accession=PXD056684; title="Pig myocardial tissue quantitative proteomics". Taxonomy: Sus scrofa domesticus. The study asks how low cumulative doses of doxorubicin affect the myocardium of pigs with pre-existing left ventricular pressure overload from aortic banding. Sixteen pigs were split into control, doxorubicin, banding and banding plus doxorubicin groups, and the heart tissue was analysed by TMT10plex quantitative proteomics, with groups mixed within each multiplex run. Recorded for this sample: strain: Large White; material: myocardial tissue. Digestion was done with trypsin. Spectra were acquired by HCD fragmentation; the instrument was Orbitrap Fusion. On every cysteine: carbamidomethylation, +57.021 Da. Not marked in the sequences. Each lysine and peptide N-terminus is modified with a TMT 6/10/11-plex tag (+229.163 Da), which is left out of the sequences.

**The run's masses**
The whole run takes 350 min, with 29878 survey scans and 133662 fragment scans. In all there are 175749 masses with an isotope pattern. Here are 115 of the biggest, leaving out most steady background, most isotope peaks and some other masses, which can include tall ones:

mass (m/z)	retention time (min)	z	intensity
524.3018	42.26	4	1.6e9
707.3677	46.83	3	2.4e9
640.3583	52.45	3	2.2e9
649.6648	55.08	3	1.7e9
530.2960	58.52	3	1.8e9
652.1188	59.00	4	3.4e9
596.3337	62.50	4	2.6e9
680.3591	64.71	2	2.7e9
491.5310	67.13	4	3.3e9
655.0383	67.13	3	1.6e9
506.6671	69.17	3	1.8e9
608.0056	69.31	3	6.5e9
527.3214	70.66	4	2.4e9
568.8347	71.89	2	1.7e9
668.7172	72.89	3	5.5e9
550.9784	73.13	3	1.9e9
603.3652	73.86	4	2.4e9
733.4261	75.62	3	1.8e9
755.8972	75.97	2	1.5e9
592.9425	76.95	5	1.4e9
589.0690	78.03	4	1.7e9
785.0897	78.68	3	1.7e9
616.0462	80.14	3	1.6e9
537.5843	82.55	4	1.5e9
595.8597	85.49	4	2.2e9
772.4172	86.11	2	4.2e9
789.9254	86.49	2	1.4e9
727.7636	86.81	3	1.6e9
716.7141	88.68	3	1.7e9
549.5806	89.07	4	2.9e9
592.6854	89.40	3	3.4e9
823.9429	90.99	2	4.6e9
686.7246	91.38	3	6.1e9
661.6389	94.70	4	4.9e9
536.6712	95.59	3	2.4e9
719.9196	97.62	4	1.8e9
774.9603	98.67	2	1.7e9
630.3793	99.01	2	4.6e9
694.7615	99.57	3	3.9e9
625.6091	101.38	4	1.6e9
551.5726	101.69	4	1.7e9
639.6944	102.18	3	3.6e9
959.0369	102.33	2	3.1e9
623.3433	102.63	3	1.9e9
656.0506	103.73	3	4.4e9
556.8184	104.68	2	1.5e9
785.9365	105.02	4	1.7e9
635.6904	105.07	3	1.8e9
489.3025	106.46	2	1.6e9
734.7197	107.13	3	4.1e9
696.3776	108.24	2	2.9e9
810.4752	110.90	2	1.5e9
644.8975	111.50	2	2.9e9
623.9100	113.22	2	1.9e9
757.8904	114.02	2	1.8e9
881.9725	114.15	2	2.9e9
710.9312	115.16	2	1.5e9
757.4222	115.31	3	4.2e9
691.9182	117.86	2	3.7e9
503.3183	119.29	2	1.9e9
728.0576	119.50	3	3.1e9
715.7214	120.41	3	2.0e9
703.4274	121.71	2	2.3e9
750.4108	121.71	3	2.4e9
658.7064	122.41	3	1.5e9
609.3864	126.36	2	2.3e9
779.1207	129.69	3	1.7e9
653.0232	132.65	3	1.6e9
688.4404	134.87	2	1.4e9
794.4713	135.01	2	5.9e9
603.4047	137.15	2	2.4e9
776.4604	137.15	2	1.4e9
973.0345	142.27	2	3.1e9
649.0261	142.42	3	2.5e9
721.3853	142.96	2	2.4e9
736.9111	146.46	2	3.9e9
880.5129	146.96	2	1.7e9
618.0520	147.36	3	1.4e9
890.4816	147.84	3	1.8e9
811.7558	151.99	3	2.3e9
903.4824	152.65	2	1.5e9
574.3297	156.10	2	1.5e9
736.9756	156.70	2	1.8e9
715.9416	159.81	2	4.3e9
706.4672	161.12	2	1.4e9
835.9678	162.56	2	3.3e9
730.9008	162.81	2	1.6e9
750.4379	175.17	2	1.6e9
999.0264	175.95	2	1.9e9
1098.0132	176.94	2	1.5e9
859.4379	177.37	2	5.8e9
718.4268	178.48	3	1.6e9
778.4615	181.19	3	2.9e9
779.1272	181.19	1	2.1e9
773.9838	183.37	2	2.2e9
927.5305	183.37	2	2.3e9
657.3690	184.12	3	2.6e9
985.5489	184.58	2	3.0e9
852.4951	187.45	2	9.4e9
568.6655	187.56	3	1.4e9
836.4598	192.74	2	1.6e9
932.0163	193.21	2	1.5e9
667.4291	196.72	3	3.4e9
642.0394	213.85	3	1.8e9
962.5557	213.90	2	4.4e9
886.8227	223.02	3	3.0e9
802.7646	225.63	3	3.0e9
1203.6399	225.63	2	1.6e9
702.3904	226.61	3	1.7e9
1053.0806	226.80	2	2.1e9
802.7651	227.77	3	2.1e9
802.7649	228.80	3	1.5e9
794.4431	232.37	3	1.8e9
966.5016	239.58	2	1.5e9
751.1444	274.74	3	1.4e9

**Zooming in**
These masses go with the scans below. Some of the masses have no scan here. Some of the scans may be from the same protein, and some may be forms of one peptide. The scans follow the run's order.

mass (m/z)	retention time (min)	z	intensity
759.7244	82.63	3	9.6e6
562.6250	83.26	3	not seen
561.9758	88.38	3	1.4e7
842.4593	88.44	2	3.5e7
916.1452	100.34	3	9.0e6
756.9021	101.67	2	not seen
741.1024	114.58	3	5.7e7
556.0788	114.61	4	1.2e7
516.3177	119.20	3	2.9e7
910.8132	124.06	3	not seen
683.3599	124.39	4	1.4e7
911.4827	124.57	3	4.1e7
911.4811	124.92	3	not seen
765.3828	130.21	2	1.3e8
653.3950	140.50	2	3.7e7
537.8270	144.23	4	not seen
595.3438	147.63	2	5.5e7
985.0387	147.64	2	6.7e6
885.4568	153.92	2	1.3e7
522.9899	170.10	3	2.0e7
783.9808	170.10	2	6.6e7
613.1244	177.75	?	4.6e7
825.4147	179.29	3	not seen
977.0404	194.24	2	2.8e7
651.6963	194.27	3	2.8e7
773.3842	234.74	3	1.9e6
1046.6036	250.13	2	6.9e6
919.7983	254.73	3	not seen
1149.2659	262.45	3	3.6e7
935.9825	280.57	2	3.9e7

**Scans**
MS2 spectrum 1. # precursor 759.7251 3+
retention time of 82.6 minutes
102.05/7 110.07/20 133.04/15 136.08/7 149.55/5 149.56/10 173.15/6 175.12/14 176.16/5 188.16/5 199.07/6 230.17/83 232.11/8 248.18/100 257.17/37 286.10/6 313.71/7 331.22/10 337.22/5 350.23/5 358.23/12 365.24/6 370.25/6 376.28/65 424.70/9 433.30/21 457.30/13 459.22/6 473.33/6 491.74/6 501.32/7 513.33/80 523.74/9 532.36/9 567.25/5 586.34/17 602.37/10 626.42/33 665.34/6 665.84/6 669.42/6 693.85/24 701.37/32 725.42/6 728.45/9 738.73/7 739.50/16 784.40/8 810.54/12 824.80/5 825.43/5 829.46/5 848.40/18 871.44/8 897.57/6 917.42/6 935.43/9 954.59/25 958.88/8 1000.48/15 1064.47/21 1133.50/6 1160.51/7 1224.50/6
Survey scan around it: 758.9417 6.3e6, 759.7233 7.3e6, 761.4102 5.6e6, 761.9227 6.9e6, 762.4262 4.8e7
Top hit: QVEDM[+15.9949]SECVGSALIHK - secure
Protein: Long-chain-fatty-acid--CoA ligase (ACSL1, A0A0B8S0C6)
Explained peaks:
376.28,y1 +K
513.33,y2 +H
257.17,y2++
626.42,y3 +I
313.71,y3++
739.50,y4 +L
370.25,y4++
810.54,y5 +A
897.57,y6 +S
954.59,y7 +G
358.23,b1 +Q
457.30,b2 +V
586.34,b3 +E
701.37,b4 +D
848.40,b5 +M[+15.9949]
935.43,b6 +S
1064.47,b7 +E
1224.50,b8 +C
784.40,b5-CH4SO
871.44,b6-CH4SO
917.42,b6-H2O
1000.48,b7-CH4SO
1160.51,b8-CH4SO
102.05,imm(E)
110.07,imm(H)
133.04,imm(C(cam))
230.17,intact tag

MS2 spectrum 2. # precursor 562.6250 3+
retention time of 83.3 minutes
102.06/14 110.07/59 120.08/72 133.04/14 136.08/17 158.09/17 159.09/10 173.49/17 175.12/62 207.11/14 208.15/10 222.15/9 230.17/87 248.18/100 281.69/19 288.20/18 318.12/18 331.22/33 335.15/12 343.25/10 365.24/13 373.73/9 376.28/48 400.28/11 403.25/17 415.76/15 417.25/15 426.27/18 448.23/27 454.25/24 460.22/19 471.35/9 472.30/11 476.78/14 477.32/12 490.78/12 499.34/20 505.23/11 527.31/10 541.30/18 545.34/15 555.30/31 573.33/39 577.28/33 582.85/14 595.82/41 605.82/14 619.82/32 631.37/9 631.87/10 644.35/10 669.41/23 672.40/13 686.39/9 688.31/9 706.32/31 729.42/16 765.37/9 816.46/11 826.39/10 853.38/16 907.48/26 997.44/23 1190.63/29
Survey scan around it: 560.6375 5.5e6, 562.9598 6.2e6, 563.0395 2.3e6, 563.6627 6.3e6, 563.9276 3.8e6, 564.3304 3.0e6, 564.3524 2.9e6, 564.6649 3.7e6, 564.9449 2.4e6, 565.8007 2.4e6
Top hit: RGFVGSFEELCR - secure
Protein: Long-chain-fatty-acid--CoA ligase (ACSL1, A0A0B8S0C6)
Explained peaks:
175.12,y1 +R
335.15,y2 +C
448.23,y3 +L
577.28,y4 +E
706.32,y5 +E
853.38,y6 +F
997.44,y8 +GS
222.15,b2++ +RG
373.73,b5++ +FVG
417.25,b6++ +S
490.78,b7++ +F
555.30,b8++ +E
619.82,b9++ +E
158.09,y1-NH3
318.12,y2-NH3
688.31,y5-H2O
426.27,b2-NH3
573.33,b3-NH3
672.40,b4-NH3
729.42,b5-NH3
816.46,b6-NH3
102.06,imm(E)
120.08,imm(F)
133.04,imm(C(cam))
230.17,intact tag

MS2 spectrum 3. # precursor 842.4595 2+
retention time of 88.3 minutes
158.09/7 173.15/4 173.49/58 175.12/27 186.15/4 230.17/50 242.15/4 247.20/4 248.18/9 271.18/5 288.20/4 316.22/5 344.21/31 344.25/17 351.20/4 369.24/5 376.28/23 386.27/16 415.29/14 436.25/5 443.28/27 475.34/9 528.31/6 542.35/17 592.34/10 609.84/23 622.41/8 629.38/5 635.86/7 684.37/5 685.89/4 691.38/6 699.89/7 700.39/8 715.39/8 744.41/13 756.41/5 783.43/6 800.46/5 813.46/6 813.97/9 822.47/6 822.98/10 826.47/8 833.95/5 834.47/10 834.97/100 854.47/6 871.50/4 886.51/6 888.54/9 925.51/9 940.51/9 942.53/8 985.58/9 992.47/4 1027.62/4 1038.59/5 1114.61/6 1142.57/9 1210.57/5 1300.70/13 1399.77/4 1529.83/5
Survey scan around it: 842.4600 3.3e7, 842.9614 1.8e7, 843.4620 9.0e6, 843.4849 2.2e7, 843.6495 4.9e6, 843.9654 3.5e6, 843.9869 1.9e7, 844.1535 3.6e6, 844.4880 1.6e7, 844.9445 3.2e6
Top hit: NVVSDCSAFVK - secure
Protein: Long-chain-fatty-acid--CoA ligase (ACSL1, A0A0B8S0C6)
Explained peaks:
376.28,y1 +K
475.34,y2 +V
622.41,y3 +F
940.51,y6 +CSA
1142.57,y8 +SD
344.21,b1 +N
443.28,b2 +V
542.35,b3 +V
629.38,b4 +S
744.41,b5 +D
316.22,a1
415.29,a2
833.95,parent-NH3++
230.17,intact tag

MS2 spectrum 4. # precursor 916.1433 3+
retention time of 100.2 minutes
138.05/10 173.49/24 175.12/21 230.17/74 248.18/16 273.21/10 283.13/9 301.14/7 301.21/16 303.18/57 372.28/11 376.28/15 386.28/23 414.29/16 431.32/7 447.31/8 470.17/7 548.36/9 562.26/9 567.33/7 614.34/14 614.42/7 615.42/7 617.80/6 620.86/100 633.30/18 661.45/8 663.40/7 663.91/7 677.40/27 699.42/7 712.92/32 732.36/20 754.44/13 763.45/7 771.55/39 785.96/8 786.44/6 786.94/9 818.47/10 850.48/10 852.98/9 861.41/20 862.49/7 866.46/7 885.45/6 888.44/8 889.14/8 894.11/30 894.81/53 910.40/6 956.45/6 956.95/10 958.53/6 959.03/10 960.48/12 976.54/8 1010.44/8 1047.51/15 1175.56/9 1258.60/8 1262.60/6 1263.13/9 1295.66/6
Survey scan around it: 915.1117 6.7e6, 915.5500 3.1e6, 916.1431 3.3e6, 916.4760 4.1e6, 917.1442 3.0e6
Top hit: ALKPPCDLAM[+15.9949]QSVEVAGSDGAR - secure
Protein: Long-chain-fatty-acid--CoA ligase (ACSL1, A0A0B8S0C6)
Explained peaks:
175.12,y1 +R
303.18,y3 +GA
562.26,y6 +GSD
633.30,y7 +A
732.36,y8 +V
861.41,y9 +E
960.48,y10 +V
1047.51,y11 +S
1175.56,y12 +Q
301.21,b1 +A
414.29,b2 +L
771.55,b3 +K
386.28,b3++
620.86,b7++
677.40,b8++ +L
712.92,b9++ +A
786.44,b10++ +M[+15.9949]
1258.60,y13-CH4SO
273.21,a1
894.81,parent-CH4SO+++
470.17,internal PPCD
230.17,intact tag
786.94,b10++ isotope

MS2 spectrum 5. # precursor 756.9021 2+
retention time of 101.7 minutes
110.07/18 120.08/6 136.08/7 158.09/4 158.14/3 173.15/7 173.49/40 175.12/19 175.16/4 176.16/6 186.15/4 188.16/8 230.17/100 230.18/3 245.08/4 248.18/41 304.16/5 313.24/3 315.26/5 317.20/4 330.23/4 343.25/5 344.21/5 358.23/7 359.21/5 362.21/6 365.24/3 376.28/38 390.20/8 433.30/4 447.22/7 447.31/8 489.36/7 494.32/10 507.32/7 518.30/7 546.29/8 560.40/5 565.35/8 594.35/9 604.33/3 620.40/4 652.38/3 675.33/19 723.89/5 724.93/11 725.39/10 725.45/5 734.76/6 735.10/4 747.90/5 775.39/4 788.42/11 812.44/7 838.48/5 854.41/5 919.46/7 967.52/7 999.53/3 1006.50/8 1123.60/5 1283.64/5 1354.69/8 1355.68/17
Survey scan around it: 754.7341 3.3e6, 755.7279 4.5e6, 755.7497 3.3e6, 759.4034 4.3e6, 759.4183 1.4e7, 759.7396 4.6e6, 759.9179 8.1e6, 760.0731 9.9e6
Top hit: CGVEIMSMK - secure
Protein: Long-chain-fatty-acid--CoA ligase (ACSL1, A0A0B8S0C6)
Explained peaks:
376.28,y1 +K
507.32,y2 +M
594.35,y3 +S
725.39,y4 +M
838.48,y5 +I
967.52,y6 +E
1123.60,y8 +GV
390.20,b1 +C
447.22,b2 +G
546.29,b3 +V
675.33,b4 +E
788.42,b5 +I
919.46,b6 +M
1006.50,b7 +S
362.21,a1
518.30,a3
747.90,parent-H2O++
230.17,intact tag

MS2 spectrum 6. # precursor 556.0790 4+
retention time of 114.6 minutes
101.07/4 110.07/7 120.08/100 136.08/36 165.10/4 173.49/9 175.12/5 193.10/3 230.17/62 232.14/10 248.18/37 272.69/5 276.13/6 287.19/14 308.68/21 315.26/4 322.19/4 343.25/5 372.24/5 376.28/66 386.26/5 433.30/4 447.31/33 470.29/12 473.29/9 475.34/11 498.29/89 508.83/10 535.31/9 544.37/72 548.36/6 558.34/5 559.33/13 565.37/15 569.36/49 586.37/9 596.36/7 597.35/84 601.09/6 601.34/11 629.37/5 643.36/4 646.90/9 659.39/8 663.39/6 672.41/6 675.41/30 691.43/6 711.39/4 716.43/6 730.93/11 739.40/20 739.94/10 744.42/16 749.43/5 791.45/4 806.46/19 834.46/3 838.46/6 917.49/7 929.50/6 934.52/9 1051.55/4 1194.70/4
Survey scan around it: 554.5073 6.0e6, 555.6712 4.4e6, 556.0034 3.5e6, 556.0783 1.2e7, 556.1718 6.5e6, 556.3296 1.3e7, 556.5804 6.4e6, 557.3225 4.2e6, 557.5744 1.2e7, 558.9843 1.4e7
Top hit: GPNVFQGYLKDPAK - secure
Protein: Long-chain-fatty-acid--CoA ligase (ACSL1, A0A0B8S0C6)
Explained peaks:
376.28,y1 +K
447.31,y2 +A
544.37,y3 +P
272.69,y3++
659.39,y4 +D
508.83,y5++ +K
565.37,y6++ +L
646.90,y7++ +Y
675.41,y8++ +G
287.19,b1 +G
498.29,b3 +PN
597.35,b4 +V
744.42,b5 +F
929.50,b7 +QG
730.93,y9-NH3++
470.29,a3
569.36,a4
716.43,a5
276.13,internal FQ
473.29,internal KD
586.37,internal LKD
691.43,internal GYLK
101.07,imm(Q)
120.08,imm(F)
136.08,imm(Y)
230.17,intact tag

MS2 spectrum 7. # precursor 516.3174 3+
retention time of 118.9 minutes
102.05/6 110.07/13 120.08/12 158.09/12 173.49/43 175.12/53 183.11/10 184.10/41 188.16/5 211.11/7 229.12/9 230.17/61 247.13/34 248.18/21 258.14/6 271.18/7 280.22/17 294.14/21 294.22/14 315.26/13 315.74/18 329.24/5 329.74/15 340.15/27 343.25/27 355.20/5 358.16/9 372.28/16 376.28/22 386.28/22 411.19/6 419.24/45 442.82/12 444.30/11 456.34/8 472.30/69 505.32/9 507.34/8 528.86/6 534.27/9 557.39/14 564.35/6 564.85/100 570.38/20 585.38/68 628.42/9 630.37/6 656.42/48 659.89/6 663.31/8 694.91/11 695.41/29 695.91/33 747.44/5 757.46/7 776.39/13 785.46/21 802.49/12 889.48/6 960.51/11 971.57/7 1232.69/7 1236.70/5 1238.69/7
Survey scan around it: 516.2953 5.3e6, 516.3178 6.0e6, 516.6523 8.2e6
Top hit: KAILEDMLR - secure
Protein: Long-chain-fatty-acid--CoA ligase (ACSL1, A0A0B8S0C6)
Explained peaks:
175.12,y1 +R
419.24,y3 +ML
534.27,y4 +D
663.31,y5 +E
776.39,y6 +L
889.48,y7 +I
960.51,y8 +A
294.22,b1++ +K
329.74,b2++ +A
386.28,b3++ +I
442.82,b4++ +L
507.34,b5++ +E
564.85,b6++ +D
630.37,b7++ +M
158.09,y1-NH3
271.18,y2-NH3
340.15,internal LED-H2O
358.16,internal LED
102.05,imm(E)
230.17,intact tag

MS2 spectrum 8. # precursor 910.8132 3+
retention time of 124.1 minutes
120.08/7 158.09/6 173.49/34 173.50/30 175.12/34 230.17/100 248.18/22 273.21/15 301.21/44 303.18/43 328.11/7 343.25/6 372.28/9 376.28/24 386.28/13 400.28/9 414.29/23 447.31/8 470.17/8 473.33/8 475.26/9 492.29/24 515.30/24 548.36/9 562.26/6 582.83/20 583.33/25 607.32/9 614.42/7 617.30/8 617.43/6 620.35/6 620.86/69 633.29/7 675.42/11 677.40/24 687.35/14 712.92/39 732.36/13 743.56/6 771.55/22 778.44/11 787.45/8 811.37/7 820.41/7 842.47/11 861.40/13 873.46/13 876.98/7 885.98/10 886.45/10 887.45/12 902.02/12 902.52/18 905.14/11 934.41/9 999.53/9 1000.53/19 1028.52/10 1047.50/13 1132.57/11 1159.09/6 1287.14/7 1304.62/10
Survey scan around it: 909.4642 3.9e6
Against scan 4, this peptide measures about 15.99 Da lighter. Recurring here: scan 4's b9++, y1, y3, y6, y7, y8, y9 and y11. Moved by the same mass, divided by the ion's charge: scan 4's b10++ to 778.44.
Top hit: ALKPPCDLAMQSVEVAGSDGAR - secure
Protein: Long-chain-fatty-acid--CoA ligase (ACSL1, A0A0B8S0C6)
Explained peaks:
175.12,y1 +R
303.18,y3 +GA
562.26,y6 +GSD
633.29,y7 +A
732.36,y8 +V
861.40,y9 +E
1047.50,y11 +SV
301.21,b1 +A
414.29,b2 +L
771.55,b3 +K
386.28,b3++
620.86,b7++
677.40,b8++ +L
712.92,b9++ +A
778.44,b10++ +M
842.47,b11++ +Q
885.98,b12++ +S
158.09,y1-NH3
876.98,b12-H2O++
273.21,a1
743.56,a3
905.14,parent-NH3+++
470.17,internal PPCD
230.17,intact tag

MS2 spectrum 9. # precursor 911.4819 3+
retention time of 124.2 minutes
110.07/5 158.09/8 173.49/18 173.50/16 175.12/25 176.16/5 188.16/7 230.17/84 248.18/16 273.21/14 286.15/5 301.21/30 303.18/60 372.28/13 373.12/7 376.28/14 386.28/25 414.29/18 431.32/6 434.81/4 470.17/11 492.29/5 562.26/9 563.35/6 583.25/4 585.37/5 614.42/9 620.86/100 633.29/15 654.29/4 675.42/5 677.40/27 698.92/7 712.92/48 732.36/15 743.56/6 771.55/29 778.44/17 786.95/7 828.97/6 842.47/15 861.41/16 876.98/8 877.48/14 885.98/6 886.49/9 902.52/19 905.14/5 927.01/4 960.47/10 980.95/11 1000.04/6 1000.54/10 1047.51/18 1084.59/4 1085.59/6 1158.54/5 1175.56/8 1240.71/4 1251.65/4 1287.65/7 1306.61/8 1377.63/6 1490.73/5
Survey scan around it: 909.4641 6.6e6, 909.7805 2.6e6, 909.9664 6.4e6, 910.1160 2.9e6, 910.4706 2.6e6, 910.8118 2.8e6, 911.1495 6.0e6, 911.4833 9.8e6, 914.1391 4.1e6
Top hit: ALKPPCDLAM[+15.9949]QSVEGSDGARR - probable
Protein: a variant or close relative of Long-chain-fatty-acid--CoA ligase (ACSL1, A0A0B8S0C6)
Explained peaks:
175.12,y1 +R
301.21,b1 +A
414.29,b2 +L
771.55,b3 +K
386.28,b3++
434.81,b4++ +P
563.35,b6++ +PC
1240.71,b7 +D
620.86,b7++
677.40,b8++ +L
712.92,b9++ +A
158.09,y1-NH3
273.21,a1
743.56,a3
373.12,internal PCD
470.17,internal PPCD
583.25,internal PPCDL
654.29,internal PPCDLA
230.17,intact tag

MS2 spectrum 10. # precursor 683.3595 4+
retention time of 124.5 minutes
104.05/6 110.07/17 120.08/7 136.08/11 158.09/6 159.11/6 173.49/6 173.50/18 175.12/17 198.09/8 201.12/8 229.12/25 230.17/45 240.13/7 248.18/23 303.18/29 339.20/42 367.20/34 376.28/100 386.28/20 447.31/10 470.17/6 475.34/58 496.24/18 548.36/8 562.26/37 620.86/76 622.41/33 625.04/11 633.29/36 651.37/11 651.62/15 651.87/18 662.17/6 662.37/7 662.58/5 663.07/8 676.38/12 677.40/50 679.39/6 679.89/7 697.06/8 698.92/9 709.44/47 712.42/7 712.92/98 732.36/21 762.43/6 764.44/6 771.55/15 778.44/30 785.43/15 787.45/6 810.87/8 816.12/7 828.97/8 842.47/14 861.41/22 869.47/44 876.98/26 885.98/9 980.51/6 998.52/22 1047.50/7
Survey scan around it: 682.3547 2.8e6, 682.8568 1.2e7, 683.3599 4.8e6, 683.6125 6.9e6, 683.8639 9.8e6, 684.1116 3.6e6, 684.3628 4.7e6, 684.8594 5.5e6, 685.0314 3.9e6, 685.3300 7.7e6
The same neutral mass as scan 8, in a different charge state and at about the same time. The peaks in common include scan 8's b12++, y1, y3, y6, y7, y8, y9 and y11.
Top hit: ALKPPCDLAMQSVEVAGSDGAR - secure
Protein: Long-chain-fatty-acid--CoA ligase (ACSL1, A0A0B8S0C6)
Explained peaks:
175.12,y1 +R
303.18,y3 +GA
562.26,y6 +GSD
633.29,y7 +A
732.36,y8 +V
861.41,y9 +E
1047.50,y11 +SV
771.55,b3 +ALK
386.28,b3++
620.86,b7++
677.40,b8++ +L
712.92,b9++ +A
778.44,b10++ +M
842.47,b11++ +Q
885.98,b12++ +S
158.09,y1-NH3
876.98,b12-H2O++
470.17,internal PPCD
104.05,imm(M)
230.17,intact tag

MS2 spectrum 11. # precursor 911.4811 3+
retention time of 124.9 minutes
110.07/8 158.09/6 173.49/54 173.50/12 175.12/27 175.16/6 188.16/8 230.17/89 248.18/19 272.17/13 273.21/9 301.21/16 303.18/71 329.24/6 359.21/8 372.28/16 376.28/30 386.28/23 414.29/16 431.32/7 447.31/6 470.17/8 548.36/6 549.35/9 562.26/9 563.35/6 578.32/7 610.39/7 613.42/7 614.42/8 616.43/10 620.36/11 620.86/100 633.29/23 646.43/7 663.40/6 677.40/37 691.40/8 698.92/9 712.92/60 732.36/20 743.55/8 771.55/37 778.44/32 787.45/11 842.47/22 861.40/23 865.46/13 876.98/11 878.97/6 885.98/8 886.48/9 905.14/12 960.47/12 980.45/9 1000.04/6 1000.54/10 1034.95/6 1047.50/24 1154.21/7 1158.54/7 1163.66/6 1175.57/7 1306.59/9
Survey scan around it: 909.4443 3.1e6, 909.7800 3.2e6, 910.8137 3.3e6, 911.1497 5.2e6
Same precursor as scan 9. Recurring here: that scan's b2, b3, b3++, b6++, b7++, b8++, b9++ and y1.
Top hit: ALKPPCDLAM[+15.9949]QSVEGSDGARR - probable
Protein: a variant or close relative of Long-chain-fatty-acid--CoA ligase (ACSL1, A0A0B8S0C6)
Explained peaks:
175.12,y1 +R
301.21,b1 +A
414.29,b2 +L
771.55,b3 +K
386.28,b3++
563.35,b6++ +PPC
620.86,b7++ +D
677.40,b8++ +L
712.92,b9++ +A
158.09,y1-NH3
273.21,a1
743.55,a3
470.17,internal PPCD
230.17,intact tag

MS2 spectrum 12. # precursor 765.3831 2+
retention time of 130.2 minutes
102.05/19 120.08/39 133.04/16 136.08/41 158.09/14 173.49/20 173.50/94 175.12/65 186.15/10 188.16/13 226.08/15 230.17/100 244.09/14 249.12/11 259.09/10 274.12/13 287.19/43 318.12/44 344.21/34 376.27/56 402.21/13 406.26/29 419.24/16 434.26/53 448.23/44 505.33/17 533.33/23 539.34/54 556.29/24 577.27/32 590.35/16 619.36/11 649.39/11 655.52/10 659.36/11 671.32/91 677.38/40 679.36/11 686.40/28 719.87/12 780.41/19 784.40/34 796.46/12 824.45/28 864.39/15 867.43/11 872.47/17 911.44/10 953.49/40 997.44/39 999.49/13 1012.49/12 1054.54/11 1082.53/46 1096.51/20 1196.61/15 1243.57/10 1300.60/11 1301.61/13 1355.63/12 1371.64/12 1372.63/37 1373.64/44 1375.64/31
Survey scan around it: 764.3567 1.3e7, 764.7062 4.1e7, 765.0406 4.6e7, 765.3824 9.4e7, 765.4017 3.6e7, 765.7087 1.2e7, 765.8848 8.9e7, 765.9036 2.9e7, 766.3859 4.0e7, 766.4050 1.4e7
Against scan 2, this peptide measures about 156.10 Da lighter. The peaks in common include that scan's y1, y3, y4 and y8.
Top hit: GFVGSFEELCR - secure
Protein: Long-chain-fatty-acid--CoA ligase (ACSL1, A0A0B8S0C6)
Explained peaks:
175.12,y1 +R
448.23,y3 +LC
577.27,y4 +E
997.44,y8
1096.51,y9 +V
1243.57,y10 +F
287.19,b1 +G
434.26,b2 +F
533.33,b3 +V
590.35,b4 +G
677.38,b5 +S
824.45,b6 +F
953.49,b7 +E
1082.53,b8 +E
1355.63,b10 +LC
158.09,y1-NH3
318.12,y2-NH3
659.36,b5-H2O
406.26,a2
505.33,a3
649.39,a5
796.46,a6
1054.54,a8
102.05,imm(E)
120.08,imm(F)
133.04,imm(C(cam))
230.17,intact tag
Looks chimeric with: AGSSFTMTVPFR (2+), giving y3 419.24, y5 619.36, b5 679.36, b6 780.41, b7 911.44, b8 1012.49

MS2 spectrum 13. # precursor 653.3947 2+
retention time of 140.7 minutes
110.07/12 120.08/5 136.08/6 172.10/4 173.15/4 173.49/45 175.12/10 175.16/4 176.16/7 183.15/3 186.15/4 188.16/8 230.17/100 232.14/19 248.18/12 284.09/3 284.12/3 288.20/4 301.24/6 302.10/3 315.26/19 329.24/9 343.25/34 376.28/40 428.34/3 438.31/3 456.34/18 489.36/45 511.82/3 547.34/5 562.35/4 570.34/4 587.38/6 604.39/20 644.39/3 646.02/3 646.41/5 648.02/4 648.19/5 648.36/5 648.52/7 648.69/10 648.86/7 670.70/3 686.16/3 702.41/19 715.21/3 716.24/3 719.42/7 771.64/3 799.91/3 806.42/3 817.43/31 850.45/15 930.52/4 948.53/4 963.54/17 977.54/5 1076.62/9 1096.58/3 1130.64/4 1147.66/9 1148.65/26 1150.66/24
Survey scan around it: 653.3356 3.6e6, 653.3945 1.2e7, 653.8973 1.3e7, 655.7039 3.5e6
Top hit: LLMDDLK - secure
Protein: Long-chain-fatty-acid--CoA ligase (ACSL1, A0A0B8S0C6)
Explained peaks:
376.28,y1 +K
489.36,y2 +L
604.39,y3 +D
719.42,y4 +D
850.45,y5 +M
963.54,y6 +L
343.25,b1 +L
456.34,b2 +L
587.38,b3 +M
702.41,b4 +D
817.43,b5 +D
930.52,b6 +L
315.26,a1
428.34,a2
644.39,parent-H2O++
230.17,intact tag

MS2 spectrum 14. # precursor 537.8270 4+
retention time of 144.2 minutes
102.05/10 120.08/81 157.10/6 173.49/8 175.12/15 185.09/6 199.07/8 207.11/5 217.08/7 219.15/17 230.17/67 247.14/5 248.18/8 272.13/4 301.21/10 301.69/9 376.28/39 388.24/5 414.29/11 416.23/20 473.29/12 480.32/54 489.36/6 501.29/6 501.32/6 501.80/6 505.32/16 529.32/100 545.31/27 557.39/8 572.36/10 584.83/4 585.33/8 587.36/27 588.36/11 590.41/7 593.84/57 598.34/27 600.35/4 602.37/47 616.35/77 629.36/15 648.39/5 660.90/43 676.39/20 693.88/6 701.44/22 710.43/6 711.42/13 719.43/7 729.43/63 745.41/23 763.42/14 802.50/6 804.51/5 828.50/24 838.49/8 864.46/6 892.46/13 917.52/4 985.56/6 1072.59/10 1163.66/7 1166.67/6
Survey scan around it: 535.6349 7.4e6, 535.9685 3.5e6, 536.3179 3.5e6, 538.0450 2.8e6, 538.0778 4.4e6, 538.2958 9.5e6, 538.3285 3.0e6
Top hit: GELSLVFVDKPEK - secure
Protein: Long-chain-fatty-acid--CoA ligase (ACSL1, A0A0B8S0C6)
Explained peaks:
376.28,y1 +K
505.32,y2 +E
602.37,y3 +P
301.69,y3++
480.32,y4++ +K
587.36,y6++ +VD
660.90,y7++ +F
710.43,y8++ +V
416.23,b2 +GE
529.32,b3 +L
616.35,b4 +S
729.43,b5 +L
828.50,b6 +V
598.34,b4-H2O
711.42,b5-H2O
388.24,a2
501.32,a3
588.36,a4
701.44,a5
219.15,internal VF-CO
247.14,internal VF
473.29,internal DK
572.36,internal VDK
719.43,internal FVDK
102.05,imm(E)
120.08,imm(F)
230.17,intact tag

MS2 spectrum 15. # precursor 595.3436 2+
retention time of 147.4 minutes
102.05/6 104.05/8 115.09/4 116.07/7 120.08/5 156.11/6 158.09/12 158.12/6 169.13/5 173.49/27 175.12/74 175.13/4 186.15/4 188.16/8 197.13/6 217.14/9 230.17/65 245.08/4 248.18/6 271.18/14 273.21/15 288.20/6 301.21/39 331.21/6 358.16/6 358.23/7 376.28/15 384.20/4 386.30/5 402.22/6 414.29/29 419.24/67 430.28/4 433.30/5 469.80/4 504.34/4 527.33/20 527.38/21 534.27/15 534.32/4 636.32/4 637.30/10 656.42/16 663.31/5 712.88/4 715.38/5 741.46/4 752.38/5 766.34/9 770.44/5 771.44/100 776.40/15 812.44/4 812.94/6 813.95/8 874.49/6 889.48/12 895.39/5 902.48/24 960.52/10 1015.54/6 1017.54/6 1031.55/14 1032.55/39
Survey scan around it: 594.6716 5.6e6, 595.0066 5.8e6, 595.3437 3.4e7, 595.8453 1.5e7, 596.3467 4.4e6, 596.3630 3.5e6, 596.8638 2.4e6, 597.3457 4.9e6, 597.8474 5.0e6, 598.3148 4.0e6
Relative to scan 7, this peptide measures about 357.26 Da lighter. The peaks in common include scan 7's y1, y3, y4, y5, y6 and y7.
Top hit: AILEDMLR - secure
Protein: Long-chain-fatty-acid--CoA ligase (ACSL1, A0A0B8S0C6)
Explained peaks:
175.12,y1 +R
288.20,y2 +L
419.24,y3 +M
534.27,y4 +D
663.31,y5 +E
776.40,y6 +L
889.48,y7 +I
301.21,b1 +A
414.29,b2 +I
527.38,b3 +L
656.42,b4 +E
771.44,b5 +D
902.48,b6 +M
158.09,y1-NH3
271.18,y2-NH3
402.22,y3-NH3
273.21,a1
386.30,a2
874.49,a6
245.08,internal ED
358.16,internal LED
102.05,imm(E)
104.05,imm(M)
230.17,intact tag

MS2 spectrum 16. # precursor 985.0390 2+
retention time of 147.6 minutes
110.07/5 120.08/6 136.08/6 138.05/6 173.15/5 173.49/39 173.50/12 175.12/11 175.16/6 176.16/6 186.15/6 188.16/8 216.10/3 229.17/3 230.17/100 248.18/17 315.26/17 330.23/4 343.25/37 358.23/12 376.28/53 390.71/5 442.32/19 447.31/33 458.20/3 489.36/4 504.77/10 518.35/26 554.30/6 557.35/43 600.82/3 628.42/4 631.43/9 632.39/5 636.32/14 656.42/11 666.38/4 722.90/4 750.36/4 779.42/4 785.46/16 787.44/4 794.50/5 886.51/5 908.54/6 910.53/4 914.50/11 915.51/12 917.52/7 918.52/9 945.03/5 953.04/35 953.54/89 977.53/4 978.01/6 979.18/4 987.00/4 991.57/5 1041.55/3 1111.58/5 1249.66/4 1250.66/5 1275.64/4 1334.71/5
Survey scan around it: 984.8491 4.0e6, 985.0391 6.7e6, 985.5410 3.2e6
Top hit: LVDVEEM[+15.9949]NYLAAK - secure
Protein: Long-chain-fatty-acid--CoA ligase (ACSL1, A0A0B8S0C6)
Explained peaks:
376.28,y1 +K
447.31,y2 +A
518.35,y3 +A
631.43,y4 +L
794.50,y5 +Y
908.54,y6 +N
343.25,b1 +L
442.32,b2 +V
557.35,b3 +D
656.42,b4 +V
785.46,b5 +E
914.50,b6 +E
991.57,y7-CH4SO
1249.66,y9-CH4SO
1111.58,b8-CH4SO
315.26,a1
628.42,a4
886.51,a6
953.04,parent-CH4SO++
136.08,imm(Y)
230.17,intact tag
915.51,b6 isotope
1250.66,y9-CH4SO isotope

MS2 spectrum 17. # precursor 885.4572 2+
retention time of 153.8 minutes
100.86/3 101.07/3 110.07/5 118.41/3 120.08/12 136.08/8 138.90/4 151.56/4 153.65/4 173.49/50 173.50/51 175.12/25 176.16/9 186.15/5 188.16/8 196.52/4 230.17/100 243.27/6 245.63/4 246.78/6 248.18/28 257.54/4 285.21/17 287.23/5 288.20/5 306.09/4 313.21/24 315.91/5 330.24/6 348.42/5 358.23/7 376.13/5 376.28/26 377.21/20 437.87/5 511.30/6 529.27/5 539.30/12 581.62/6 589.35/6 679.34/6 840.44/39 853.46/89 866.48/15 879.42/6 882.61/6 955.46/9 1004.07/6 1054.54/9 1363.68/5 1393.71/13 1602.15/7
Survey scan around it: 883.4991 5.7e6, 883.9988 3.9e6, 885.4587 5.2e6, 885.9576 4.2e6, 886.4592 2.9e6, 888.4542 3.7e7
Top hit: M[+15.9949]PELVDFQQYVR - probable
Protein: Long-chain-fatty-acid--CoA ligase (ACSL1, A0A0B8S0C6)
Explained peaks:
175.12,y1 +R
840.44,y6
955.46,y7 +D
1054.54,y8 +V
1393.71,y11 +PEL
377.21,b1 +M[+15.9949]
539.30,b3-CH4SO
866.48,b6-CH4SO
853.46,parent-CH4SO++
101.07,imm(Q)
120.08,imm(F)
136.08,imm(Y)
230.17,intact tag

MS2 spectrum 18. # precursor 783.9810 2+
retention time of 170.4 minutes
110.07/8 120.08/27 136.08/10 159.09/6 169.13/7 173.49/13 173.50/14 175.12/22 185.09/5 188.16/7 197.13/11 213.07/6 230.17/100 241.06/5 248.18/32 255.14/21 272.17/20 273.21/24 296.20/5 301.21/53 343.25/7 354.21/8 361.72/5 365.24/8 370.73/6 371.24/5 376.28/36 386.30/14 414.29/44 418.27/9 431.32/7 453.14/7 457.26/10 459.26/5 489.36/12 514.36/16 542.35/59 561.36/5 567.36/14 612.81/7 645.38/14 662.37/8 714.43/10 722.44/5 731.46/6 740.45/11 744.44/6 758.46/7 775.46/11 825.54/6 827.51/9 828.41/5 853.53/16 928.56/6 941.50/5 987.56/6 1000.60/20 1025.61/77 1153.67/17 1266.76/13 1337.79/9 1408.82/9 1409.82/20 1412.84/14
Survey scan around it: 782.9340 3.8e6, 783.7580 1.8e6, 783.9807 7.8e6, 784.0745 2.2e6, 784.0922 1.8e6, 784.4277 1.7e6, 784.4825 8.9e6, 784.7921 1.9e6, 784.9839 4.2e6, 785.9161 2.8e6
Top hit: ALQPTIFPVVPR - secure
Protein: Long-chain-fatty-acid--CoA ligase (ACSL1, A0A0B8S0C6)
Explained peaks:
175.12,y1 +R
272.17,y2 +P
371.24,y3 +V
567.36,y5 +PV
714.43,y6 +F
827.51,y7 +I
928.56,y8 +T
1025.61,y9 +P
1153.67,y10 +Q
1266.76,y11 +L
301.21,b1 +A
414.29,b2 +L
542.35,b3 +Q
740.45,b5 +PT
853.53,b6 +I
1000.60,b7 +F
255.14,y2-NH3
354.21,y3-NH3
722.44,b5-H2O
273.21,a1
386.30,a2
514.36,a3
825.54,a6
169.13,internal PV-CO
197.13,internal PV
296.20,internal PVV
459.26,internal PTIF
120.08,imm(F)
230.17,intact tag

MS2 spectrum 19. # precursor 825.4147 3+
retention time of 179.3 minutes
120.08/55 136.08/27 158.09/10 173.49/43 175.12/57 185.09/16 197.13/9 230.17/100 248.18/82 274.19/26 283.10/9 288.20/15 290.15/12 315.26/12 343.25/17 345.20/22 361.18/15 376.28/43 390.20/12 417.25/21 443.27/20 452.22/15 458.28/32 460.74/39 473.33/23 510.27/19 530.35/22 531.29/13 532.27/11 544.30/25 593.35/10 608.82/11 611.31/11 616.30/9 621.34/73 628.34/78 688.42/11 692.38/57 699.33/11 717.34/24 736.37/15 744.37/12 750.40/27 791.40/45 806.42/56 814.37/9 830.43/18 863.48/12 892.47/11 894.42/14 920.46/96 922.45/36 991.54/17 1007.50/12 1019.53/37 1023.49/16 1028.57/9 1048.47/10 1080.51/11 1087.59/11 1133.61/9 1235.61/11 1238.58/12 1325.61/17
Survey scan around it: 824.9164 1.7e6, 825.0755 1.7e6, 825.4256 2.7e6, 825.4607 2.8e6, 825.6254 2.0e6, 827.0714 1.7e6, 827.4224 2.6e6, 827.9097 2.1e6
Top hit: DLYANNVLSGGTTM[+15.9949]YPGIADR picked at isotope +1 - probable
Protein: a variant or close relative of Actin, alpha skeletal muscle (ACTA1, P68137)
Explained peaks:
175.12,y1 +R
290.15,y2 +D
361.18,y3 +A
531.29,y5 +GI
628.34,y6 +P
791.40,y7 +Y
345.20,b1 +D
458.28,b2 +L
621.34,b3 +Y
692.38,b4 +A
806.42,b5 +N
920.46,b6 +N
1019.53,b7 +V
158.09,y1-NH3
611.31,y6-NH3
593.35,a3
892.47,a6
991.54,a7
136.08,imm(Y)
230.17,intact tag

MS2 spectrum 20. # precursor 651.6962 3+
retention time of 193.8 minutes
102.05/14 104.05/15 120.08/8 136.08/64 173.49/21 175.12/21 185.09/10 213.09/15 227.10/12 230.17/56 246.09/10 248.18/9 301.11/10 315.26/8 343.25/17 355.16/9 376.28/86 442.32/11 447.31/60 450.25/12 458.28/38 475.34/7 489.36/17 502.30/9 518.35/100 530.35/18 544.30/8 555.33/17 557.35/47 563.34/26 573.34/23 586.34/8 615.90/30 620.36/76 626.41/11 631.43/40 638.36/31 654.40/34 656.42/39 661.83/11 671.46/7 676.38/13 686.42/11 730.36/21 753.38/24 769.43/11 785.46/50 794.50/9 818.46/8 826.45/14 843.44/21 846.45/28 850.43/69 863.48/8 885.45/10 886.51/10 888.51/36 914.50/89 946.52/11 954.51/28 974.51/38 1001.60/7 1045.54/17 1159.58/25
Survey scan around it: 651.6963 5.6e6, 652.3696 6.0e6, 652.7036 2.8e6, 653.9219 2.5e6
Relative to scan 16, the neutral mass is about 16.00 Da lighter. Shared peaks include scan 16's b4, b5, b6, y1, y2, y3, y4 and y5.
Top hit: LVDVEEMNYLAAK - secure
Protein: Long-chain-fatty-acid--CoA ligase (ACSL1, A0A0B8S0C6)
Explained peaks:
376.28,y1 +K
447.31,y2 +A
518.35,y3 +A
631.43,y4 +L
794.50,y5 +Y
343.25,b1 +L
442.32,b2 +V
557.35,b3 +D
656.42,b4 +V
785.46,b5 +E
914.50,b6 +E
1045.54,b7 +M
1159.58,b8 +N
315.26,a1
886.51,a6
246.09,internal MN
102.05,imm(E)
104.05,imm(M)
136.08,imm(Y)
230.17,intact tag

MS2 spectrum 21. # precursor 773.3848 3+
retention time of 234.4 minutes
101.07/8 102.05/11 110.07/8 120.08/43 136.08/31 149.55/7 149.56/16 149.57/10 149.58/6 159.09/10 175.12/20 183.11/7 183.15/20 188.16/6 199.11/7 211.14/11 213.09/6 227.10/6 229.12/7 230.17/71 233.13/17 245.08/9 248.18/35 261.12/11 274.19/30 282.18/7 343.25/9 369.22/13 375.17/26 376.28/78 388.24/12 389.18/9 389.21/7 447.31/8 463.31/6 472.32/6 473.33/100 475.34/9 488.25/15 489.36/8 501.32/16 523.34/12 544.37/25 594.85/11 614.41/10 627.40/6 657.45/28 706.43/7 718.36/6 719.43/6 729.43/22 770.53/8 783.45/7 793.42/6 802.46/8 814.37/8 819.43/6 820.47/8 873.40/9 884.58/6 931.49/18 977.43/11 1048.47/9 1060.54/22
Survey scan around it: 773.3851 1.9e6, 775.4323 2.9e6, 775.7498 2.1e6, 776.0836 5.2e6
Top hit: SAILDSDEPLAYFYDDVR - secure
Protein: Long-chain-fatty-acid--CoA ligase (ACSL1, A0A0B8S0C6)
Explained peaks:
175.12,y1 +R
274.19,y2 +V
389.21,y3 +D
814.37,y6 +FYD
977.43,y7 +Y
1048.47,y8 +A
388.24,b2 +SA
501.32,b3 +I
614.41,b4 +L
729.43,b5 +D
931.49,b7 +SD
1060.54,b8 +E
473.33,a3
282.18,internal PLA
102.05,imm(E)
120.08,imm(F)
136.08,imm(Y)
230.17,intact tag

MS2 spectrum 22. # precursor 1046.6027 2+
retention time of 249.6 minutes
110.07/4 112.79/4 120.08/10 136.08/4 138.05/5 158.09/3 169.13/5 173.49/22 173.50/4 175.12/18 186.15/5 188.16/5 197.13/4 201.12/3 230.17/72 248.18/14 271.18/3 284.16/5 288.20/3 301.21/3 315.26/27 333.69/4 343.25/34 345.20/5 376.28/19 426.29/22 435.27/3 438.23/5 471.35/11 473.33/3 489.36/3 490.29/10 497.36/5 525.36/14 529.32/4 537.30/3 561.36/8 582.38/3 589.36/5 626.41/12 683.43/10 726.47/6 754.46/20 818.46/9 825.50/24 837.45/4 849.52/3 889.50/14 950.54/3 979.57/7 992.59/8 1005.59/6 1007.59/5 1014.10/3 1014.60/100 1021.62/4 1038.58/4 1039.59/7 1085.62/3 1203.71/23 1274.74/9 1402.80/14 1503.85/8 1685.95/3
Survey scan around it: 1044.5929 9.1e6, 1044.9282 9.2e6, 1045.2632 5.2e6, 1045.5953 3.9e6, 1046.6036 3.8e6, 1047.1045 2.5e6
Top hit: LM[+15.9949]VTGAAPVSATVLTFLR - secure
Protein: Long-chain-fatty-acid--CoA ligase (ACSL1, A0A0B8S0C6)
Explained peaks:
175.12,y1 +R
288.20,y2 +L
435.27,y3 +F
849.52,y7
1007.59,y9 +SA
1203.71,y11 +PV
1274.74,y12 +A
1402.80,y14 +GA
1503.85,y15 +T
343.25,b1 +L
490.29,b2 +M[+15.9949]
589.36,b3 +V
818.46,b6 +TGA
889.50,b7 +A
1085.62,b9 +PV
158.09,y1-NH3
271.18,y2-NH3
1685.95,y17-CH4SO
426.29,b2-CH4SO
525.36,b3-CH4SO
626.41,b4-CH4SO
683.43,b5-CH4SO
754.46,b6-CH4SO
825.50,b7-CH4SO
1021.62,b9-CH4SO
315.26,a1
561.36,a3
1014.60,parent-CH4SO++
284.16,internal PVS
120.08,imm(F)
230.17,intact tag

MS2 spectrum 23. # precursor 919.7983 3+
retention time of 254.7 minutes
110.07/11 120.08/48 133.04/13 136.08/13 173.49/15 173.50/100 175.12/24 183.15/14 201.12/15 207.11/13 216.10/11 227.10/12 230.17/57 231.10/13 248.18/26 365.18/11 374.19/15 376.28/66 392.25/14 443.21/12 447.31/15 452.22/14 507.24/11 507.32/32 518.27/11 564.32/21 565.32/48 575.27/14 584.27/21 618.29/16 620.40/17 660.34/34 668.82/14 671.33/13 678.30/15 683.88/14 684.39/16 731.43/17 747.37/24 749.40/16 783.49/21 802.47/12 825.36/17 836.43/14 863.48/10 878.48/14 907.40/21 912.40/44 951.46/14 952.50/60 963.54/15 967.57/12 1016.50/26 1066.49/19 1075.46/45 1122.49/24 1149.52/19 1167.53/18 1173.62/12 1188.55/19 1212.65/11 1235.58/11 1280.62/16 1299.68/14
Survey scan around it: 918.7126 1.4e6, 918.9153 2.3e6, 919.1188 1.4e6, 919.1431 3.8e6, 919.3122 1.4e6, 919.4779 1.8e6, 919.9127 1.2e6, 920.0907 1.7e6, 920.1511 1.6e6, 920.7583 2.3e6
Top hit: TFSPSSDDTLISFLPLAHM[+15.9949]FER picked at isotope +1 - probable or TFSPSSDDTLISFLP[+15.9949]LAHMFER picked at isotope +1 - outside chance
Protein: Long-chain-fatty-acid--CoA ligase (ACSL1, A0A0B8S0C6)
Explained peaks for the first candidate:
175.12,y1 +R
1016.50,y8
565.32,b3 +TFS
749.40,b5 +PS
836.43,b6 +S
951.46,b7 +D
1066.49,b8 +D
1167.53,b9 +T
1280.62,b10 +L
671.33,y5-CH4SO
952.50,y8-CH4SO
1212.65,y10-CH4SO
1299.68,y11-CH4SO
1149.52,b9-H2O
110.07,imm(H)
120.08,imm(F)
230.17,intact tag

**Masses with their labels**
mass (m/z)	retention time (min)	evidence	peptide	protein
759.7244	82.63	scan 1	QVEDM[+15.9949]SECVGSALIHK	ACSL1
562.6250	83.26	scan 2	RGFVGSFEELCR	ACSL1
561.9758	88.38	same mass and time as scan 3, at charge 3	NVVSDCSAFVK	ACSL1
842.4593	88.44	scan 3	NVVSDCSAFVK	ACSL1
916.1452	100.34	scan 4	ALKPPCDLAM[+15.9949]QSVEVAGSDGAR	ACSL1
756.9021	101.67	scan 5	CGVEIMSMK	ACSL1
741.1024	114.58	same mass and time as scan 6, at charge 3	GPNVFQGYLKDPAK	ACSL1
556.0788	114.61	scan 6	GPNVFQGYLKDPAK	ACSL1
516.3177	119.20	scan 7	KAILEDMLR	ACSL1
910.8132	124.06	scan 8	ALKPPCDLAMQSVEVAGSDGAR	ACSL1
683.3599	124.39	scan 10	ALKPPCDLAMQSVEVAGSDGAR	ACSL1
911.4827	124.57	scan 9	ALKPPCDLAM[+15.9949]QSVEGSDGARR	a variant or close relative of ACSL1
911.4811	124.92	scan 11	ALKPPCDLAM[+15.9949]QSVEGSDGARR	a variant or close relative of ACSL1
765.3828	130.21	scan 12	GFVGSFEELCR	ACSL1
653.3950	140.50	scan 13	LLMDDLK	ACSL1
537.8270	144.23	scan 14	GELSLVFVDKPEK	ACSL1
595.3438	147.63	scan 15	AILEDMLR	ACSL1
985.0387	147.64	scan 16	LVDVEEM[+15.9949]NYLAAK	ACSL1
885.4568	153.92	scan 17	M[+15.9949]PELVDFQQYVR	ACSL1
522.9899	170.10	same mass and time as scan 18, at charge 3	ALQPTIFPVVPR	ACSL1
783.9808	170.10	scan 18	ALQPTIFPVVPR	ACSL1
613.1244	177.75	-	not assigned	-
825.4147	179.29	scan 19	DLYANNVLSGGTTM[+15.9949]YPGIADR picked at isotope +1	a variant or close relative of ACTA1
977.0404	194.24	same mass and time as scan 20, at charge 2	LVDVEEMNYLAAK	ACSL1
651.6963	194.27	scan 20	LVDVEEMNYLAAK	ACSL1
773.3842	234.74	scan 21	SAILDSDEPLAYFYDDVR	ACSL1
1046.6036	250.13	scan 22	LM[+15.9949]VTGAAPVSATVLTFLR	ACSL1
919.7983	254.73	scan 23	TFSPSSDDTLISFLPLAHM[+15.9949]FER picked at isotope +1 (site uncertain)	ACSL1
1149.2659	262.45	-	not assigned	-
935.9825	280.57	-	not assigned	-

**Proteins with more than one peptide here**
- Scans 1, 2, 3, 4, 5, 6, 7, 8, 9, 10, 11, 12, 13, 14, 15, 16, 17, 18, 20, 21, 22 and 23: 18 peptides of Long-chain-fatty-acid--CoA ligase (ACSL1, A0A0B8S0C6) or of its close relatives.